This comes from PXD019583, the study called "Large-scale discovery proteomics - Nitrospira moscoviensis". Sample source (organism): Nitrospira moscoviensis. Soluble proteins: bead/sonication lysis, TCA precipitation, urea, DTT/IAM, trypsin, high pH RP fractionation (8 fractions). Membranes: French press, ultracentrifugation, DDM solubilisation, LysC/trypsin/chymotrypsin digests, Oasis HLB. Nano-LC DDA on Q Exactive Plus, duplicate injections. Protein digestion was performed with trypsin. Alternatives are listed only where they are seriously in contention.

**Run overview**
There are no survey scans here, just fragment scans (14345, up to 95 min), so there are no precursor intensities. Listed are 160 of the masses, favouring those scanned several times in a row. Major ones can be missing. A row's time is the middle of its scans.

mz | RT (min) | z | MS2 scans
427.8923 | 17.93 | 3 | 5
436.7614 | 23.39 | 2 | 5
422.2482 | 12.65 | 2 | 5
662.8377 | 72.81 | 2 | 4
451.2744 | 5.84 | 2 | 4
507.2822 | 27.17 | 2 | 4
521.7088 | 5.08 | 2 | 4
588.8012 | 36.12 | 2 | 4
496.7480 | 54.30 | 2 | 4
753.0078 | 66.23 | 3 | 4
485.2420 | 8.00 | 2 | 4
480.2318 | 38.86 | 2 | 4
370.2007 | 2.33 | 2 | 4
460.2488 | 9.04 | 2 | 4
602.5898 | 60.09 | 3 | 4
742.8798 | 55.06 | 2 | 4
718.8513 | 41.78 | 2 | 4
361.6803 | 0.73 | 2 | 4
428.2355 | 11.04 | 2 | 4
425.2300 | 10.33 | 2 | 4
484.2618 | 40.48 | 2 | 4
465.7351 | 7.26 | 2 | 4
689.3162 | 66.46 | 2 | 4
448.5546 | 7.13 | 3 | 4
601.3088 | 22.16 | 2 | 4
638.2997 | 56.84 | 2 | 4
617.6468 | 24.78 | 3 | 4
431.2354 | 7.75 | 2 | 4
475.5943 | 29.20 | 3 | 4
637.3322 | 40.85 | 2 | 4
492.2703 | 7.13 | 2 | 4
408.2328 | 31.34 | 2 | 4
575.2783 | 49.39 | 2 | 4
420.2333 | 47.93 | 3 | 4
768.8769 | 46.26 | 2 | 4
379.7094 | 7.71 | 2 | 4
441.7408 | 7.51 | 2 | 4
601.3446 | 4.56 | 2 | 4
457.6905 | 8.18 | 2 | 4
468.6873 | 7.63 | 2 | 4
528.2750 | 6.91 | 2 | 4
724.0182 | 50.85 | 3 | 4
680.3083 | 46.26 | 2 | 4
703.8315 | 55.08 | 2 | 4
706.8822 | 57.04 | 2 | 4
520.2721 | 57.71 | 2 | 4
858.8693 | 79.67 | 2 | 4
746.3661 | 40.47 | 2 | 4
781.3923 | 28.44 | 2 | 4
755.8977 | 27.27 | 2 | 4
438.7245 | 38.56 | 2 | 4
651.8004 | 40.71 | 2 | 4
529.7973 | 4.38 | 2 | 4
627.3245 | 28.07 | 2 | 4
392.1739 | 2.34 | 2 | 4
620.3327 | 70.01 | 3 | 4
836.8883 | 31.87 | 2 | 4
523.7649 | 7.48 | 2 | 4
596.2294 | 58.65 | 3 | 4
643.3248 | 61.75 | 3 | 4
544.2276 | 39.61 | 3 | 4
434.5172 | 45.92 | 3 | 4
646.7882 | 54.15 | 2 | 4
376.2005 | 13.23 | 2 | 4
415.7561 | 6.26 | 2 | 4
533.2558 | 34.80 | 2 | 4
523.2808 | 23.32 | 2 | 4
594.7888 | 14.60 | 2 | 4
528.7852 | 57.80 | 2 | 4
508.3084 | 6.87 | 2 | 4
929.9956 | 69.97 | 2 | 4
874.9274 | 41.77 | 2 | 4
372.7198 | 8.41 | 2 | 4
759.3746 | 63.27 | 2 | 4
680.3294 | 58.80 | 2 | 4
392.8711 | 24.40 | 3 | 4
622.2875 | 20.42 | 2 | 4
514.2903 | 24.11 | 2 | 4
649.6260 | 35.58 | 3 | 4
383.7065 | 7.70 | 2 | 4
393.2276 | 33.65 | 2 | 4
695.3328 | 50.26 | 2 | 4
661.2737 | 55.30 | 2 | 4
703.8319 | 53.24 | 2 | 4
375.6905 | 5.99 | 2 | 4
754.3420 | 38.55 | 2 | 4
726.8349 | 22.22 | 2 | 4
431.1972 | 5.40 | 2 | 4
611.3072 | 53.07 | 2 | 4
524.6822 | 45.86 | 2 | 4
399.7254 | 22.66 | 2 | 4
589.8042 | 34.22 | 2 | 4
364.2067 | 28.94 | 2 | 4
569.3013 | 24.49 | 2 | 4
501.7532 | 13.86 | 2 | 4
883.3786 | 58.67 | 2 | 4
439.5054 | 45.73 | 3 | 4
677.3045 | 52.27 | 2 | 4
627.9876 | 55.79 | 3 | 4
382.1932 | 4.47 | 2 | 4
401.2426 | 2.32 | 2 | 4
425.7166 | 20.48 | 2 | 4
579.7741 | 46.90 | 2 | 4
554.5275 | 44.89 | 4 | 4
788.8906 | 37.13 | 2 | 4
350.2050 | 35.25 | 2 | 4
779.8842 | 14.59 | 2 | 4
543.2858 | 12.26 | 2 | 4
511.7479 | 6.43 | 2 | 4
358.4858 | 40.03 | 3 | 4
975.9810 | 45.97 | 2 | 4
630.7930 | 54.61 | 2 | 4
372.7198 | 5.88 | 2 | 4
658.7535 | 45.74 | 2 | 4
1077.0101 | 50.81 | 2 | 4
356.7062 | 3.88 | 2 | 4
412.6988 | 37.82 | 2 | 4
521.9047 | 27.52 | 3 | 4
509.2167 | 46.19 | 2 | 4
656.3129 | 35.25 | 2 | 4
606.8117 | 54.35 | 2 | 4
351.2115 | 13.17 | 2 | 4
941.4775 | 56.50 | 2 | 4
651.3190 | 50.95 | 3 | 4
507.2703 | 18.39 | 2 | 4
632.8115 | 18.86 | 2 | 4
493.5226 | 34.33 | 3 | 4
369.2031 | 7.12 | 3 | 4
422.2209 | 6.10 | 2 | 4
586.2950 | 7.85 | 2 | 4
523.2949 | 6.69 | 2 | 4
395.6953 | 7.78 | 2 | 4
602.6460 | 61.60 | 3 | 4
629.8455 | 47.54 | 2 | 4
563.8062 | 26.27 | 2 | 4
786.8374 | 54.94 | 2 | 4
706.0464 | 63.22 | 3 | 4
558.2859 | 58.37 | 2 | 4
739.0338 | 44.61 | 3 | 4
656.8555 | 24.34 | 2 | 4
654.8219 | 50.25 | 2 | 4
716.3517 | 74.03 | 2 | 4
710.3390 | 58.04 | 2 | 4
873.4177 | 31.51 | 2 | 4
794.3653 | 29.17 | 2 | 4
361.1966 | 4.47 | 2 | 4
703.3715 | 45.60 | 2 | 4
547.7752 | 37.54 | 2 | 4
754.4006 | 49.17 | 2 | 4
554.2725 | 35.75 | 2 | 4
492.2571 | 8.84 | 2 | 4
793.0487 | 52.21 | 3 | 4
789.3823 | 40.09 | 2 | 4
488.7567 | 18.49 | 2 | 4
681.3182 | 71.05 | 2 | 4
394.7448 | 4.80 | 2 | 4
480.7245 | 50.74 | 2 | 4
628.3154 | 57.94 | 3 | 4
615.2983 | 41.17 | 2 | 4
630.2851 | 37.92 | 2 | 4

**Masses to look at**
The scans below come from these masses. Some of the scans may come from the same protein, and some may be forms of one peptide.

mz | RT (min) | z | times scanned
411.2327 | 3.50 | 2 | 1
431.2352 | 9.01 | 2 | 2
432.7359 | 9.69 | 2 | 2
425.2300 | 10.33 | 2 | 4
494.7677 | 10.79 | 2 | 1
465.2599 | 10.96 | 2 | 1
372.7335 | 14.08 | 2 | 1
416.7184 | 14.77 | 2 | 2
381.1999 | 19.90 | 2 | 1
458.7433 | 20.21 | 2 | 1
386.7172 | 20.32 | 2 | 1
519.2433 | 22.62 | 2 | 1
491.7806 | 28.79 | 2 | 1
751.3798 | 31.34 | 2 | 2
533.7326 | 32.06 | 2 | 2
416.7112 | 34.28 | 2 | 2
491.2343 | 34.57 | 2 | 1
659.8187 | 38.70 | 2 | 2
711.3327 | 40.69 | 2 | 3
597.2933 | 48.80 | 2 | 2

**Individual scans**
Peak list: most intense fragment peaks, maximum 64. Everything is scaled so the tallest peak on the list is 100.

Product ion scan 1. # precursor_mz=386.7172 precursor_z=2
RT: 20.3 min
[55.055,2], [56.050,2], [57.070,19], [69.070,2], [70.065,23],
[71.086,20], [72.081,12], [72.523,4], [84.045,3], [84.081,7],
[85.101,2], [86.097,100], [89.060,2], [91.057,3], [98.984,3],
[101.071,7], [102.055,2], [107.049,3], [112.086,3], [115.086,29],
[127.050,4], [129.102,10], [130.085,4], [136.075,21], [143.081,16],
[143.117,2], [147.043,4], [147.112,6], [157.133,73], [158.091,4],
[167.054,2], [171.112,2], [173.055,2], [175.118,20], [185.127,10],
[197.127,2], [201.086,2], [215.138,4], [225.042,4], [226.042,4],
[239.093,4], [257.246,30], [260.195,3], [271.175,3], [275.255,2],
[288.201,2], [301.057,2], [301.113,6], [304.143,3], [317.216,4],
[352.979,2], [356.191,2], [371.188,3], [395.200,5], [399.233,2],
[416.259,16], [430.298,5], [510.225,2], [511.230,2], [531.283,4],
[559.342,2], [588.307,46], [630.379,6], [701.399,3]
Candidate: ALGDQIR (very high)
Fragment annotation: 175.12 [y1 +R], 288.20 [y2 +I], 416.26 [y3 +Q], 531.28 [y4 +D], 588.31 [y5 +G], 185.13 [b2 +AL], 158.09 [y1-NH3], 271.18 [y2-NH3], 399.23 [y3-NH3], 157.13 [a2], 143.12 [internal LG-CO], 171.11 [internal LG], 173.06 [internal GD], 301.11 [internal GDQ], 84.05 [imm(Q-NH3)], 86.10 [imm(L/I)], 101.07 [imm(Q)], 112.09 [imm(R-NH3)]

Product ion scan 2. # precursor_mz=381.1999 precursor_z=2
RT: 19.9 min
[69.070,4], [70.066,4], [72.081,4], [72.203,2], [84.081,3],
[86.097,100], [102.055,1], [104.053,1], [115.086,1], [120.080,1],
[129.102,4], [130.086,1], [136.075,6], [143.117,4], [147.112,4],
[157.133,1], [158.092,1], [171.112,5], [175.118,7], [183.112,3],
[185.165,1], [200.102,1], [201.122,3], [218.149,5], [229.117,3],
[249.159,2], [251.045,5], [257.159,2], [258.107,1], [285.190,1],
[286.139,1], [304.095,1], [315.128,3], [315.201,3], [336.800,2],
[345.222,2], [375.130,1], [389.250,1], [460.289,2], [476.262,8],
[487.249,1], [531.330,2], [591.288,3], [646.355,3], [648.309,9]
Candidate: IGDMAVR (very high)
Fragment annotation: 175.12 [y1 +R], 345.22 [y3 +AV], 476.26 [y4 +M], 591.29 [y5 +D], 648.31 [y6 +G], 171.11 [b2 +IG], 286.14 [b3 +D], 158.09 [y1-NH3], 257.16 [y2-NH3], 143.12 [a2], 304.10 [internal GDM], 375.13 [internal GDMA], 72.08 [imm(V)], 86.10 [imm(L/I)], 104.05 [imm(M)]

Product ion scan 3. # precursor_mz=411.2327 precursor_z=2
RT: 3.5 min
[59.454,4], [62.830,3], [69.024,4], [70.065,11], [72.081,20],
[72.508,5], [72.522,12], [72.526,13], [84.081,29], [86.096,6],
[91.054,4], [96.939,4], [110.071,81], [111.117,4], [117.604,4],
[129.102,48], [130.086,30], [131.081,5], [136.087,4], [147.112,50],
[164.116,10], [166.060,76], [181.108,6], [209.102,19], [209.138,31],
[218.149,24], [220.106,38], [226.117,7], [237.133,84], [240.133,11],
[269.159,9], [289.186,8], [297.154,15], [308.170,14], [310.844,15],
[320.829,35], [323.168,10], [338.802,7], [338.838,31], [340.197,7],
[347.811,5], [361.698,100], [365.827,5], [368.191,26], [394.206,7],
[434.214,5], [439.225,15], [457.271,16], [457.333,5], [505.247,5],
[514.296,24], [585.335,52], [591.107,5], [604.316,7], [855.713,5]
Candidate: VHAGPAAAK (very high)
Fragment annotation: 147.11 [y1 +K], 218.15 [y2 +A], 289.19 [y3 +A], 457.27 [y5 +PA], 514.30 [y6 +G], 585.34 [y7 +A], 361.70 [y8²⁺ +H], 237.13 [b2 +VH], 308.17 [b3 +A], 604.32 [b7], 129.10 [y1-H2O], 130.09 [y1-NH3], 209.14 [a2], 181.11 [internal HA-CO], 209.10 [internal HA], 226.12 [internal AGP], 240.13 [internal PAA], 297.15 [internal AGPA], 70.07 [imm(P)], 72.08 [imm(V)], 84.08 [imm(K-NH3)], 110.07 [imm(H)]

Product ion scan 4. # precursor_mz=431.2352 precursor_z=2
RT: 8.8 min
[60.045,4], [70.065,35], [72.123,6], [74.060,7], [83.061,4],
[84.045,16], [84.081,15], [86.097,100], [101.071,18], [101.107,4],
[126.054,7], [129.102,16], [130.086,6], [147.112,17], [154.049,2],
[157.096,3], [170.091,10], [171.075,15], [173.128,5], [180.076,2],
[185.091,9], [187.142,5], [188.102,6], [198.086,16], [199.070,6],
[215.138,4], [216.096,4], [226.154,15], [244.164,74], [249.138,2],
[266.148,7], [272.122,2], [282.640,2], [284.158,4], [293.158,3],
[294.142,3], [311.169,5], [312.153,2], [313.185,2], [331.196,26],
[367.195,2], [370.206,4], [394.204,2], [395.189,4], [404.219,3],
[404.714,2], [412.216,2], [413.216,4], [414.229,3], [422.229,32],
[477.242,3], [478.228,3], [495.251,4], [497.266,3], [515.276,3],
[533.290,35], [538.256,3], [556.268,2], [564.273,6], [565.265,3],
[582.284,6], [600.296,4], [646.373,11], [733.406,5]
Candidate: QSLTTSPK (very high)
Fragment annotation: 147.11 [y1 +K], 244.16 [y2 +P], 331.20 [y3 +S], 533.29 [y5 +TT], 646.37 [y6 +L], 733.41 [y7 +S], 216.10 [b2 +QS], 129.10 [y1-H2O], 130.09 [y1-NH3], 226.15 [y2-H2O], 313.19 [y3-H2O], 414.23 [y4-H2O], 515.28 [y5-H2O], 198.09 [b2-H2O], 199.07 [b2-NH3], 311.17 [b3-H2O], 312.15 [b3-NH3], 412.22 [b4-H2O], 600.30 [b6-H2O], 101.07 [a1], 188.10 [a2], 422.23 [parent-H2O²⁺], 157.10 [internal SP-CO], 185.09 [internal SP], 187.14 [internal LT-CO], 215.14 [internal LT], 60.05 [imm(S)], 70.07 [imm(P)], 74.06 [imm(T)], 84.05 [imm(Q-NH3)], 84.08 [imm(K-NH3)], 86.10 [imm(L/I)], 101.11 [imm(K)]

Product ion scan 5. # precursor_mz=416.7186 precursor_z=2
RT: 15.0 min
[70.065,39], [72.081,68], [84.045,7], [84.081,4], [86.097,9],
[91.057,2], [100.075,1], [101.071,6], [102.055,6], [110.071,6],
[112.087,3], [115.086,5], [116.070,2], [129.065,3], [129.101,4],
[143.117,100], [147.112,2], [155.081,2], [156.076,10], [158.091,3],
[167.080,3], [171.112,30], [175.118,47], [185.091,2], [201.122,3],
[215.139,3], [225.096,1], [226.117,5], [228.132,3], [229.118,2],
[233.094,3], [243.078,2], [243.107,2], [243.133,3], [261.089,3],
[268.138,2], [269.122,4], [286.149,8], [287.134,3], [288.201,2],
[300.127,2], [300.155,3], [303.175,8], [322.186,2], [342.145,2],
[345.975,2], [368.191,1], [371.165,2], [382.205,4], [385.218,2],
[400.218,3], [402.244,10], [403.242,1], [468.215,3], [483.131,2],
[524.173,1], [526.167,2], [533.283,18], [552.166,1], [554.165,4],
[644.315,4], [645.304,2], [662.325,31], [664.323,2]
Candidate: AVEMVQR (very high)
Fragment annotation: 175.12 [y1 +R], 303.18 [y2 +Q], 402.24 [y3 +V], 533.28 [y4 +M], 662.33 [y5 +E], 171.11 [b2 +AV], 300.16 [b3 +E], 158.09 [y1-NH3], 286.15 [y2-NH3], 385.22 [y3-NH3], 644.32 [y5-H2O], 645.30 [y5-NH3], 143.12 [a2], 201.12 [internal VE-CO], 228.13 [internal VQ], 229.12 [internal VE], 233.09 [internal EM-CO], 243.08 [internal EM-H2O], 261.09 [internal EM], 72.08 [imm(V)], 84.05 [imm(E-H2O)], 101.07 [imm(Q)], 102.06 [imm(E)], 112.09 [imm(R-NH3)]

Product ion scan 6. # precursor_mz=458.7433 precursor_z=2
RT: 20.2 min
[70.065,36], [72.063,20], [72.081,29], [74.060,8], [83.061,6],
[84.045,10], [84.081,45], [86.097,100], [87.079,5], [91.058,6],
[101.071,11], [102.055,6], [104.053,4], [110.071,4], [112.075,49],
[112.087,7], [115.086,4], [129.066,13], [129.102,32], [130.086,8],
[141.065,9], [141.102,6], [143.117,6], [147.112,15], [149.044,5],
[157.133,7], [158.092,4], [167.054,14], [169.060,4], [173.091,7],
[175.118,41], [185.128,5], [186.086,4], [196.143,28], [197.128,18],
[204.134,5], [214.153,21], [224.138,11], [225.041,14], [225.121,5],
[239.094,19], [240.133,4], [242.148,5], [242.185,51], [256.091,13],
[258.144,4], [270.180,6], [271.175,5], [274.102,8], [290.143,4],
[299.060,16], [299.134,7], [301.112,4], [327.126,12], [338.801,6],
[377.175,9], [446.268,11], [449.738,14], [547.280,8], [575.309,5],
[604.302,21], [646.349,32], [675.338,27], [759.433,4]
Candidate: QLAGGLSDR (very high)
Fragment annotation: 175.12 [y1 +R], 290.14 [y2 +D], 377.18 [y3 +S], 547.28 [y5 +GL], 604.30 [y6 +G], 675.34 [y7 +A], 242.15 [b2 +QL], 158.09 [y1-NH3], 224.14 [b2-H2O], 225.12 [b2-NH3], 101.07 [a1], 214.15 [a2], 449.74 [parent-H2O²⁺], 186.09 [internal AGG], 240.13 [internal GLS-H2O], 258.14 [internal GLS], 84.05 [imm(Q-NH3)], 86.10 [imm(L/I)], 112.09 [imm(R-NH3)]

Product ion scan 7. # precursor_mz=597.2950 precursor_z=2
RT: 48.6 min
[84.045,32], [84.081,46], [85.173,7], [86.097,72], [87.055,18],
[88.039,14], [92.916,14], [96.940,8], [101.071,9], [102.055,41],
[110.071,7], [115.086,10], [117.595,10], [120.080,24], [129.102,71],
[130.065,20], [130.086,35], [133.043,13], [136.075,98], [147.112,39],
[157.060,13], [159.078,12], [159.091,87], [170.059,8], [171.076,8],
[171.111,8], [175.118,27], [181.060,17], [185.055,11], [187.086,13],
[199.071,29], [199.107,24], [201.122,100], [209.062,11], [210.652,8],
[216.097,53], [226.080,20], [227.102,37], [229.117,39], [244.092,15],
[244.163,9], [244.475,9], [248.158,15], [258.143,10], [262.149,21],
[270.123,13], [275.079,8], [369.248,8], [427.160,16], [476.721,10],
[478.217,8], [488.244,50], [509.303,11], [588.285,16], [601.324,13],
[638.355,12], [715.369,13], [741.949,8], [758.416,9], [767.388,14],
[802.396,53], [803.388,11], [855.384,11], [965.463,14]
Candidate: DLYSNLPESR (high)
Fragment annotation: 175.12 [y1 +R], 262.15 [y2 +S], 488.24 [y4 +PE], 601.32 [y5 +L], 715.37 [y6 +N], 802.40 [y7 +S], 965.46 [y8 +Y], 229.12 [b2 +DL], 803.39 [b7], 88.04 [a1], 201.12 [a2], 588.29 [parent-H2O²⁺], 84.05 [imm(E-H2O)], 86.10 [imm(L/I)], 87.06 [imm(N)], 102.06 [imm(E)], 136.08 [imm(Y)]

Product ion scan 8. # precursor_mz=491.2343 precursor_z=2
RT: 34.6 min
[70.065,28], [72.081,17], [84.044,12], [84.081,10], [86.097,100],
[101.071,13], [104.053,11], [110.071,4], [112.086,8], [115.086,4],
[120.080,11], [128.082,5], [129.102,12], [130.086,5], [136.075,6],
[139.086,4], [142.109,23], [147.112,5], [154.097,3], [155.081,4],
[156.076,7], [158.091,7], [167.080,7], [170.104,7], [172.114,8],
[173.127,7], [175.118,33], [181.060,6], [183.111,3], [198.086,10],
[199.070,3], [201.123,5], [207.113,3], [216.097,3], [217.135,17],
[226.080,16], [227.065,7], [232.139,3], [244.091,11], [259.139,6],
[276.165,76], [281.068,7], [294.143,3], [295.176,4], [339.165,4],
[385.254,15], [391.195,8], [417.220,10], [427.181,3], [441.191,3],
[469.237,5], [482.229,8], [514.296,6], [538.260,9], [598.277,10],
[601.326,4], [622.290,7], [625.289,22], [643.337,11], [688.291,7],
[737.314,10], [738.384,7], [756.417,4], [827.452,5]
Candidate: QDLSFDTR (very high)
Fragment annotation: 175.12 [y1 +R], 276.17 [y2 +T], 391.20 [y3 +D], 538.26 [y4 +F], 625.29 [y5 +S], 244.09 [b2 +QD], 158.09 [y1-NH3], 259.14 [y2-NH3], 226.08 [b2-H2O], 227.07 [b2-NH3], 339.17 [b3-H2O], 427.18 [b4-NH3], 688.29 [b6-H2O], 101.07 [a1], 216.10 [a2], 482.23 [parent-H2O²⁺], 173.13 [internal LS-CO], 183.11 [internal LS-H2O], 201.12 [internal LS], 84.04 [imm(Q-NH3)], 86.10 [imm(L/I)], 112.09 [imm(R-NH3)], 120.08 [imm(F)]

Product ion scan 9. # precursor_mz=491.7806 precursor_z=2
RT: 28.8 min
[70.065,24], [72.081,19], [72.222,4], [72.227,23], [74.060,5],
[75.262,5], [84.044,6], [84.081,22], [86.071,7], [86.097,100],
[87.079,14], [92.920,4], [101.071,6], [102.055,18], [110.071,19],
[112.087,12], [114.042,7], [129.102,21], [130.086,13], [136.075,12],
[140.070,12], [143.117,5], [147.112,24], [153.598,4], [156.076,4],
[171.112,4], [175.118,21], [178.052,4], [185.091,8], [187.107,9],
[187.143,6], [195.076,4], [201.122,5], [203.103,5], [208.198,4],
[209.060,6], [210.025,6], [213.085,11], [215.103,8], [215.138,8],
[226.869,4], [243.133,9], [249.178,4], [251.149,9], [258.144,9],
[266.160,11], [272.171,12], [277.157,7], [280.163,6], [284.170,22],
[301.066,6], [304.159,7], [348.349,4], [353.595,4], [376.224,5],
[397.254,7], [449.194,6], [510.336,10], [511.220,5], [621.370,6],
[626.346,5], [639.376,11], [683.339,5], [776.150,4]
Candidate: ETLEILHK (very high)
Fragment annotation: 147.11 [y1 +K], 284.17 [y2 +H], 397.25 [y3 +L], 510.34 [y4 +I], 639.38 [y5 +E], 129.10 [y1-H2O], 130.09 [y1-NH3], 266.16 [y2-H2O], 621.37 [y5-H2O], 213.09 [b2-H2O], 102.06 [a1], 203.10 [a2], 74.06 [imm(T)], 84.04 [imm(E-H2O)], 84.08 [imm(K-NH3)], 86.10 [imm(L/I)], 110.07 [imm(H)]

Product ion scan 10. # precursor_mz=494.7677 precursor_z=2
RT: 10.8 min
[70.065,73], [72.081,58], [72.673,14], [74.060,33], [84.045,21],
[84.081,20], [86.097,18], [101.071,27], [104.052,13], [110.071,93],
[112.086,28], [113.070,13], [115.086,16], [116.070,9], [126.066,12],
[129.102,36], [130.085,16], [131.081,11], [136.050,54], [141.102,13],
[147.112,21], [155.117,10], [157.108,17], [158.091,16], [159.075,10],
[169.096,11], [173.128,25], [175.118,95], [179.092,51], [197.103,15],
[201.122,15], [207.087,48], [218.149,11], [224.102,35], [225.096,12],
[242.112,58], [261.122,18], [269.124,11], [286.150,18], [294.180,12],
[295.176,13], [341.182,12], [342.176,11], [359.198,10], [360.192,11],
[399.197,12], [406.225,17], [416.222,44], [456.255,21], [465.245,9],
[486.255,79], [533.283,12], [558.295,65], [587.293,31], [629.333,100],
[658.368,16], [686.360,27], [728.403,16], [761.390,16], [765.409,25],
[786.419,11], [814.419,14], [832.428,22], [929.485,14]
Against scan 5, the neutral mass is about 156.10 Da heavier. Shared peaks include that scan's y1 and y4. Shifted by that mass: that scan's b3 to 456.26 (b4 here).
Candidate: RAVEMVQR (very high)
Fragment annotation: 175.12 [y1 +R], 533.28 [y4 +MVQ], 761.39 [y6 +VE], 832.43 [y7 +A], 456.26 [b4], 587.29 [b5 +M], 686.36 [b6 +V], 814.42 [b7 +Q], 157.11 [y1-H2O], 158.09 [y1-NH3], 286.15 [y2-NH3], 399.20 [b7-NH3²⁺], 658.37 [a6], 786.42 [a7], 486.26 [parent-NH3²⁺], 72.08 [imm(V)], 84.05 [imm(E-H2O)], 101.07 [imm(Q)], 104.05 [imm(M)], 112.09 [imm(R-NH3)]

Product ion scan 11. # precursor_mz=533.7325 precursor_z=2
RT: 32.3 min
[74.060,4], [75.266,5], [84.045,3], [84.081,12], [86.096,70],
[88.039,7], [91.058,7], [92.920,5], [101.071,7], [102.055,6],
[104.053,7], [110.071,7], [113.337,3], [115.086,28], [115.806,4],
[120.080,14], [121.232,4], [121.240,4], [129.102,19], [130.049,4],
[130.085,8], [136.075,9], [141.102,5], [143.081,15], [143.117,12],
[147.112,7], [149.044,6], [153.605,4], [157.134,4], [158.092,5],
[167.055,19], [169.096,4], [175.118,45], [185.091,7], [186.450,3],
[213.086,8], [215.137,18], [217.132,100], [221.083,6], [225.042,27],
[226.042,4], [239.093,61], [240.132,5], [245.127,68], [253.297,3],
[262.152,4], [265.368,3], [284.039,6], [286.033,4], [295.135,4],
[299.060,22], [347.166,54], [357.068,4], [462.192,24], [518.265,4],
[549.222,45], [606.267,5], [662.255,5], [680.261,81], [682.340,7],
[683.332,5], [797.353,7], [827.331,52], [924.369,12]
Candidate: AAPFMSN[+0.9840]GDR (very high)
Fragment annotation: 175.12 [y1 +R], 347.17 [y3 +GD], 462.19 [y4 +N[+0.9840]], 549.22 [y5 +S], 680.26 [y6 +M], 827.33 [y7 +F], 143.08 [b2 +AA], 240.13 [b3 +P], 158.09 [y1-NH3], 662.26 [y6-H2O], 115.09 [a2], 88.04 [imm(D)], 104.05 [imm(M)], 120.08 [imm(F)]

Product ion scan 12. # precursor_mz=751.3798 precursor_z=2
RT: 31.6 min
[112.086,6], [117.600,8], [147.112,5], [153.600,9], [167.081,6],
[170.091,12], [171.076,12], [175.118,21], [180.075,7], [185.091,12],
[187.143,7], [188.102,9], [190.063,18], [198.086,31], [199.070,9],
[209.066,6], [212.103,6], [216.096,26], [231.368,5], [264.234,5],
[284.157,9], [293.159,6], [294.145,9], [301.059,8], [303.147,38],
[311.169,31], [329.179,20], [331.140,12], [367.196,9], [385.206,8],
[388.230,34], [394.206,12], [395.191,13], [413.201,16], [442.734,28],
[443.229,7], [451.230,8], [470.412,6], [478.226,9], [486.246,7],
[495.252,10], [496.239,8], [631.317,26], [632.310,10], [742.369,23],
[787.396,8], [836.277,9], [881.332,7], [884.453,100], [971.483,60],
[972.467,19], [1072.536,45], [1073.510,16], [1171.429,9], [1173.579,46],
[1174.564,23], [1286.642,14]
Relative to scan 4, this peptide measures about 640.29 Da heavier. Recurring here: that scan's b2. Shifted by that mass: scan 4's y1 to 787.40 (y7 here), y2 to 884.45 (y8 here), y3 to 971.48 (y9 here), y5 to 1173.58 (y11 here), y6 to 1286.64 (y12 here).
Candidate: QSLTTSPK[+27.9949]GADNVR (high)
Fragment annotation: 175.12 [y1 +R], 388.23 [y3 +NV], 631.32 [y6 +GAD], 787.40 [y7 +K[+27.9949]], 394.21 [y7²⁺], 884.45 [y8 +P], 442.73 [y8²⁺], 971.48 [y9 +S], 486.25 [y9²⁺], 1072.54 [y10 +T], 1173.58 [y11 +T], 1286.64 [y12 +L], 216.10 [b2 +QS], 329.18 [b3 +L], 385.21 [y7-H2O²⁺], 198.09 [b2-H2O], 199.07 [b2-NH3], 311.17 [b3-H2O], 413.20 [b4-NH3], 188.10 [a2], 742.37 [parent-H2O²⁺], 167.08 [internal SP-H2O], 185.09 [internal SP], 112.09 [imm(R-NH3)]

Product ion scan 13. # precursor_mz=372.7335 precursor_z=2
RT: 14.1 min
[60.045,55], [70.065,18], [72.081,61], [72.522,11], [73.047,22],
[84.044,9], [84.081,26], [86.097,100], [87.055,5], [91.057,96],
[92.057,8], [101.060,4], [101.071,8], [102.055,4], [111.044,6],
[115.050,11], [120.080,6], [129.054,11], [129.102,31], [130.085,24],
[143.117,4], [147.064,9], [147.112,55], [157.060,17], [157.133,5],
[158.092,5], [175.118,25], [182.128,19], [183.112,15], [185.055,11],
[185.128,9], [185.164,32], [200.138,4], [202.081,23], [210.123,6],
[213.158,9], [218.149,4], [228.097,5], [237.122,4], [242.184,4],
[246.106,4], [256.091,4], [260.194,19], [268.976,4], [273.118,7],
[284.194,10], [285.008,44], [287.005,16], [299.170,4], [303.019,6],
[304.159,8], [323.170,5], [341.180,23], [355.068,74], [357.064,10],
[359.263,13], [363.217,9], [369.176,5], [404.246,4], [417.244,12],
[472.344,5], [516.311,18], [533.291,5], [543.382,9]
Candidate: SNAIVIK (very high)
Fragment annotation: 147.11 [y1 +K], 260.19 [y2 +I], 359.26 [y3 +V], 472.34 [y4 +I], 543.38 [y5 +A], 202.08 [b2 +SN], 273.12 [b3 +A], 129.10 [y1-H2O], 130.09 [y1-NH3], 242.18 [y2-H2O], 185.06 [b2-NH3], 256.09 [b3-NH3], 369.18 [b4-NH3], 60.05 [a1], 284.19 [internal AIV], 299.17 [internal NAI], 72.08 [imm(V)], 84.08 [imm(K-NH3)], 86.10 [imm(L/I)], 87.06 [imm(N)]

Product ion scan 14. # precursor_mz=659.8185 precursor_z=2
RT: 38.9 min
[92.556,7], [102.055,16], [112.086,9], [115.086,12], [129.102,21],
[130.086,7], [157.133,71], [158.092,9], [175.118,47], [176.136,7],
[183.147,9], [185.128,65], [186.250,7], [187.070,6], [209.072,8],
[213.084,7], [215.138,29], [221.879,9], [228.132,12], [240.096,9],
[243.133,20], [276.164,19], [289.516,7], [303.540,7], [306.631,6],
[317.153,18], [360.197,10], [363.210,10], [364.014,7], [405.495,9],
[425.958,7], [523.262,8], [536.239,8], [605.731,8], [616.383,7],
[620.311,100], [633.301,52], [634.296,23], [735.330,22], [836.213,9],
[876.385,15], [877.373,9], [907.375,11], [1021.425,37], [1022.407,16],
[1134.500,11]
Candidate: AIINGDDPYGQR (very high)
Fragment annotation: 175.12 [y1 +R], 360.20 [y3 +GQ], 523.26 [y4 +Y], 620.31 [y5 +P], 735.33 [y6 +D], 907.38 [y8 +GD], 1021.43 [y9 +N], 1134.50 [y10 +I], 185.13 [b2 +AI], 158.09 [y1-NH3], 157.13 [a2], 213.08 [internal DP], 228.13 [internal IN], 112.09 [imm(R-NH3)]

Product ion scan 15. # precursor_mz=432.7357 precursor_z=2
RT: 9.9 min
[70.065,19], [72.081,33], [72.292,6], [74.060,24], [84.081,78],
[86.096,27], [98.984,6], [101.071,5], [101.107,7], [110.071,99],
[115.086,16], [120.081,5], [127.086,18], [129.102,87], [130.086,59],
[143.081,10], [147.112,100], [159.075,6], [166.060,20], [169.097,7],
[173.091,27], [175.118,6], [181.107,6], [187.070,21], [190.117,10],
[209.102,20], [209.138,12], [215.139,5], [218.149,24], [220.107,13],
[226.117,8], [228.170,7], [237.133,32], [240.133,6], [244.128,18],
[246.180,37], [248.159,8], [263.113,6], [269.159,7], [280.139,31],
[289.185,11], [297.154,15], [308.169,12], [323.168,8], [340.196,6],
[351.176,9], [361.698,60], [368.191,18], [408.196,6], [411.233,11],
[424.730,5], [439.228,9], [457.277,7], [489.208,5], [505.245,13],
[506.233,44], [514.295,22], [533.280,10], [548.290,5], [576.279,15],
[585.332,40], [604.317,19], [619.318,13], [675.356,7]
Against scan 3, this peptide measures about 43.01 Da heavier. The peaks in common include scan 3's y1, y2, y3, y5, y6, y7 and y8²⁺. Moved by the same mass: scan 3's b2 to 280.14, b3 to 351.18.
Candidate: [+43.0058]-VHAGPAAAK (high)
Fragment annotation: 147.11 [y1 +K], 218.15 [y2 +A], 289.19 [y3 +A], 457.28 [y5 +PA], 514.30 [y6 +G], 585.33 [y7 +A], 361.70 [y8²⁺ +H], 143.08 [b1 +[+43.0058]-V], 280.14 [b2 +H], 351.18 [b3 +A], 408.20 [b4 +G], 505.25 [b5 +P], 129.10 [y1-H2O], 130.09 [y1-NH3], 115.09 [a1], 169.10 [internal PA], 181.11 [internal HA-CO], 209.10 [internal HA], 226.12 [internal AGP], 240.13 [internal PAA], 297.15 [internal AGPA], 70.07 [imm(P)], 72.08 [imm(V)], 84.08 [imm(K-NH3)], 101.11 [imm(K)], 110.07 [imm(H)]

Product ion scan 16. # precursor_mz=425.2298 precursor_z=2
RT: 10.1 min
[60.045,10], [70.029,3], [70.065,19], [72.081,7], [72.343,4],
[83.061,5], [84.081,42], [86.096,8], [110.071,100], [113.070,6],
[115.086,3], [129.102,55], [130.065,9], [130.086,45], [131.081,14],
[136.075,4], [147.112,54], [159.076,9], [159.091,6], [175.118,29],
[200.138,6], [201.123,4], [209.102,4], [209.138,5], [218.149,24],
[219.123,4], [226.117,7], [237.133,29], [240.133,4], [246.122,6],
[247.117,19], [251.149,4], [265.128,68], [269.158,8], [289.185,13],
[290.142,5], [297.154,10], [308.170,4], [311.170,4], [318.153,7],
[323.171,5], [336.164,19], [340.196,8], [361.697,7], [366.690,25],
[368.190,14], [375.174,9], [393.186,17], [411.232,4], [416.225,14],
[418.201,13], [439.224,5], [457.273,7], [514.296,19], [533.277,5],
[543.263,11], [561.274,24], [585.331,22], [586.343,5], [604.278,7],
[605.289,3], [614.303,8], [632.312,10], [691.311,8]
Against scan 3, the neutral mass is about 27.99 Da heavier. The peaks in common include scan 3's y1, y2, y3, y5, y6, y7 and y8²⁺. Moved by the same mass: scan 3's b2 to 265.13, b3 to 336.16, b7 to 632.31.
Candidate: [+27.9949]-VHAGPAAAK (high)
Fragment annotation: 147.11 [y1 +K], 218.15 [y2 +A], 289.19 [y3 +A], 457.27 [y5 +PA], 514.30 [y6 +G], 585.33 [y7 +A], 361.70 [y8²⁺ +H], 265.13 [b2 +[+27.9949]-VH], 336.16 [b3 +A], 393.19 [b4 +G], 561.27 [b6 +PA], 632.31 [b7 +A], 129.10 [y1-H2O], 130.09 [y1-NH3], 200.14 [y2-H2O], 201.12 [y2-NH3], 247.12 [b2-H2O], 318.15 [b3-H2O], 375.17 [b4-H2O], 543.26 [b6-H2O], 614.30 [b7-H2O], 237.13 [a2], 308.17 [a3], 533.28 [a6], 416.23 [parent-H2O²⁺], 209.10 [internal HA], 226.12 [internal AGP], 240.13 [internal PAA], 297.15 [internal AGPA], 311.17 [internal PAAA], 70.07 [imm(P)], 72.08 [imm(V)], 84.08 [imm(K-NH3)], 110.07 [imm(H)]

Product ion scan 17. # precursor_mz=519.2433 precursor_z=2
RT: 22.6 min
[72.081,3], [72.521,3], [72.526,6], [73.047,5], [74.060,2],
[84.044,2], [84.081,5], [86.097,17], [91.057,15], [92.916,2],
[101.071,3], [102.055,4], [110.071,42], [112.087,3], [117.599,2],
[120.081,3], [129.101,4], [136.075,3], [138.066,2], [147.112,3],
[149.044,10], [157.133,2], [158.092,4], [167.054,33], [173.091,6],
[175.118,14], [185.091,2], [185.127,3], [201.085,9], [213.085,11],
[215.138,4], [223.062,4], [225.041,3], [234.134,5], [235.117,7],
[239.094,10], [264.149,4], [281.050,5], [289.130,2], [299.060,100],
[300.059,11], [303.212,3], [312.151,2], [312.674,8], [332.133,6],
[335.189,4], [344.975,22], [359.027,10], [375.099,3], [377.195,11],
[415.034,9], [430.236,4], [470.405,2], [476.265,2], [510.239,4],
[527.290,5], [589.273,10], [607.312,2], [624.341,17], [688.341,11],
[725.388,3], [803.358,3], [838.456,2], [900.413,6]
Candidate: HPDVPDAMR (very high)
Fragment annotation: 175.12 [y1 +R], 377.20 [y3 +AM], 589.27 [y5 +PD], 688.34 [y6 +V], 900.41 [y8 +PD], 235.12 [b2 +HP], 158.09 [y1-NH3], 289.13 [y2-NH3], 332.13 [b3-H2O], 510.24 [parent-H2O²⁺], 312.15 [internal PDV], 72.08 [imm(V)], 110.07 [imm(H)], 112.09 [imm(R-NH3)]
Probably co-isolated: AELTPPPGTR (2+), giving 201.09 [b2], 430.24 [y4], 527.29 [y5], 624.34 [y6], 725.39 [y7]

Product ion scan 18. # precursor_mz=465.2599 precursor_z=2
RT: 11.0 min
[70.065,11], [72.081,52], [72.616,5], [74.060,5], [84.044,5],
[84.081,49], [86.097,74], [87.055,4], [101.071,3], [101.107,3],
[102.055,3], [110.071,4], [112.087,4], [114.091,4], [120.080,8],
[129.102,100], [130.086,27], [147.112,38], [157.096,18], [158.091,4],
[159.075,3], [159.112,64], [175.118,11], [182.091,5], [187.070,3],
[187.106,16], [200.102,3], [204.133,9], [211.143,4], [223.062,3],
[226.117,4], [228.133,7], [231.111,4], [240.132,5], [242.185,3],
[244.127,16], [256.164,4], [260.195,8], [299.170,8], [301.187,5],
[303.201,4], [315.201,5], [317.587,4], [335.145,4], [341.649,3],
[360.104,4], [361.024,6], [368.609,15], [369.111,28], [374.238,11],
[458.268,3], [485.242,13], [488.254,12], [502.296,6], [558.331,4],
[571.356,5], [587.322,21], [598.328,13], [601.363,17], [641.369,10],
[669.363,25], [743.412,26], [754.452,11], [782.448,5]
Candidate: SVGVVAQNR (very high)
Fragment annotation: 175.12 [y1 +R], 488.25 [y4 +AQN], 587.32 [y5 +V], 743.41 [y7 +GV], 187.11 [b2 +SV], 244.13 [b3 +G], 158.09 [y1-NH3], 669.36 [y6-NH3], 226.12 [b3-H2O], 159.11 [a2], 256.16 [internal VGV], 299.17 [internal VAQ], 72.08 [imm(V)], 84.04 [imm(Q-NH3)], 87.06 [imm(N)], 101.07 [imm(Q)], 112.09 [imm(R-NH3)]

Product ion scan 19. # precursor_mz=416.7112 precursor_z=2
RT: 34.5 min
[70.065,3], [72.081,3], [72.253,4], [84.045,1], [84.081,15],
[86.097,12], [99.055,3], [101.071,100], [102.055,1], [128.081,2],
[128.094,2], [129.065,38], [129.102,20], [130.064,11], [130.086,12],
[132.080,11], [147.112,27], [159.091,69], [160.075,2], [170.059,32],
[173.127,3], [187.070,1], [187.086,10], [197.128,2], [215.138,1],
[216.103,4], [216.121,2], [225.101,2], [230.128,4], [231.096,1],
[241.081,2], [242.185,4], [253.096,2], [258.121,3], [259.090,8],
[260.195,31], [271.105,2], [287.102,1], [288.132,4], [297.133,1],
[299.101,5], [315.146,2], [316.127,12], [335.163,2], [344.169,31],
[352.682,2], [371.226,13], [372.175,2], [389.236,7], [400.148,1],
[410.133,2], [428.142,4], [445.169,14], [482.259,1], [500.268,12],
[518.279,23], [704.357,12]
Candidate: GAWEELK (very high)
Fragment annotation: 147.11 [y1 +K], 260.20 [y2 +L], 389.24 [y3 +E], 518.28 [y4 +E], 704.36 [y5 +W], 352.68 [y5²⁺], 129.07 [b2 +GA], 315.15 [b3 +W], 129.10 [y1-H2O], 130.09 [y1-NH3], 242.19 [y2-H2O], 371.23 [y3-H2O], 500.27 [y4-H2O], 344.17 [y5-NH3²⁺], 297.13 [b3-H2O], 101.07 [a2], 230.13 [internal AW-CO], 231.10 [internal EE-CO], 241.08 [internal EE-H2O], 258.12 [internal AW], 259.09 [internal EE], 288.13 [internal WE-CO], 316.13 [internal WE], 372.18 [internal EEL], 445.17 [internal WEE], 84.05 [imm(E-H2O)], 84.08 [imm(K-NH3)], 86.10 [imm(L/I)], 102.06 [imm(E)], 159.09 [imm(W)]

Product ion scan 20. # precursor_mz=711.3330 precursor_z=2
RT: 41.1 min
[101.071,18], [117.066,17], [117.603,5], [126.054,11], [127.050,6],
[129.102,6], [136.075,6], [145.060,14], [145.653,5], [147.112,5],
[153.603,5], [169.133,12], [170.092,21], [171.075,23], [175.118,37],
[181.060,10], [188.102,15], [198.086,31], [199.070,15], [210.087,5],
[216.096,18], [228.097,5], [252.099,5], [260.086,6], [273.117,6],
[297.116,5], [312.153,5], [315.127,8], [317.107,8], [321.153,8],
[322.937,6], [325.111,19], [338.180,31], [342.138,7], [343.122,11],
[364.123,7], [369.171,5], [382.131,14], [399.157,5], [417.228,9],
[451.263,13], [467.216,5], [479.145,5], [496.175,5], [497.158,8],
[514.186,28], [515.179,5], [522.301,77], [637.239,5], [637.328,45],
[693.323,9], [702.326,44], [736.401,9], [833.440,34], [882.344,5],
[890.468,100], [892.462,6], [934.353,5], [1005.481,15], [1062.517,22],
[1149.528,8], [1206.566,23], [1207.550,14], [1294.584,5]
Candidate: QSGSGDGPVDAIYR (very high)
Fragment annotation: 175.12 [y1 +R], 338.18 [y2 +Y], 451.26 [y3 +I], 522.30 [y4 +A], 637.33 [y5 +D], 736.40 [y6 +V], 833.44 [y7 +P], 417.23 [y7²⁺], 890.47 [y8 +G], 1062.52 [y10 +GD], 1206.57 [y12 +GS], 216.10 [b2 +QS], 273.12 [b3 +G], 321.15 [y2-NH3], 198.09 [b2-H2O], 199.07 [b2-NH3], 342.14 [b4-H2O], 343.12 [b4-NH3], 399.16 [b5-H2O], 514.19 [b6-H2O], 101.07 [a1], 188.10 [a2], 702.33 [parent-H2O²⁺], 117.07 [internal SG-CO], 127.05 [internal SG-H2O], 145.06 [internal SG], 260.09 [internal SGD], 312.15 [internal PVD], 317.11 [internal GSGD], 369.17 [internal DGPV], 136.08 [imm(Y)]

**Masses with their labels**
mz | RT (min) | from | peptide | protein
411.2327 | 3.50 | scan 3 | VHAGPAAAK | Uncharacterized protein (A0A0K2GIZ3)
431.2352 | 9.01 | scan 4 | QSLTTSPK | Uncharacterized protein (A0A0K2GIZ3)
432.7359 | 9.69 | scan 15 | [+43.0058]-VHAGPAAAK | Uncharacterized protein (A0A0K2GIZ3)
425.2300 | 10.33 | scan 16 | [+27.9949]-VHAGPAAAK | Uncharacterized protein (A0A0K2GIZ3)
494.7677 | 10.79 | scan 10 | RAVEMVQR | leuA
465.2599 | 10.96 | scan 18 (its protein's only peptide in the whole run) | SVGVVAQNR | lpxC (rests on one peptide)
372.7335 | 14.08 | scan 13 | SNAIVIK | uvrA
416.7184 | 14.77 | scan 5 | AVEMVQR | leuA
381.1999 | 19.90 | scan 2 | IGDMAVR | murE
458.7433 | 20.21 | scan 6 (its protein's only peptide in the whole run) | QLAGGLSDR | Sensory sigma-54 dependent transcriptional regulator (A0A0K2GHD5) (rests on one peptide)
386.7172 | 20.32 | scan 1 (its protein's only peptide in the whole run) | ALGDQIR | mRNA interferase (A0A0K2GGD1) (rests on one peptide)
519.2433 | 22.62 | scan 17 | HPDVPDAMR | glgX
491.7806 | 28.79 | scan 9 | ETLEILHK | uvrA
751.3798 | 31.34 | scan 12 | QSLTTSPK[+27.9949]GADNVR | Uncharacterized protein (A0A0K2GIZ3)
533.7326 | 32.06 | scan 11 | AAPFMSN[+0.9840]GDR | Uncharacterized protein (A0A0K2GCT6)
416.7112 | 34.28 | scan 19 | GAWEELK | Uncharacterized protein (A0A0K2GIZ3)
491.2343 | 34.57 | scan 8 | QDLSFDTR | glgX
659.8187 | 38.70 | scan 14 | AIINGDDPYGQR | murE
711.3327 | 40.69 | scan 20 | QSGSGDGPVDAIYR | leuA
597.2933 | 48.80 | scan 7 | DLYSNLPESR | uvrA

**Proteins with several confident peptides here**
- Scans 2 and 14: 2 peptides of UDP-N-acetylmuramoyl-L-alanyl-D-glutamate--2,6-diaminopimelate ligase (murE, A0A0K2G7X0). These scans cover residues 20-26 and 239-250 of its 500 residues.
- Scans 3, 4, 12, 15, 16 and 19: 4 peptides of Uncharacterized protein (NITMOv2_4475, A0A0K2GIZ3). These scans cover residues 92-98, 103-111 and 178-191 of its 218 residues.
- Scans 5, 10 and 20: 3 peptides of 2-isopropylmalate synthase (leuA, A0A0K2G8K3). These scans cover residues 121-128 and 420-433 of its 514 residues.
- Scans 7, 9 and 13: 3 peptides of UvrABC system protein A (uvrA, A0A0K2G7P1). These scans cover residues 2-8, 607-616 and 668-675 of its 836 residues.
- Scans 8 and 17: 2 peptides of Glycogen operon protein GlgX-like protein (glgX, A0A0K2GH55). These scans cover residues 127-134 and 179-187 of its 715 residues.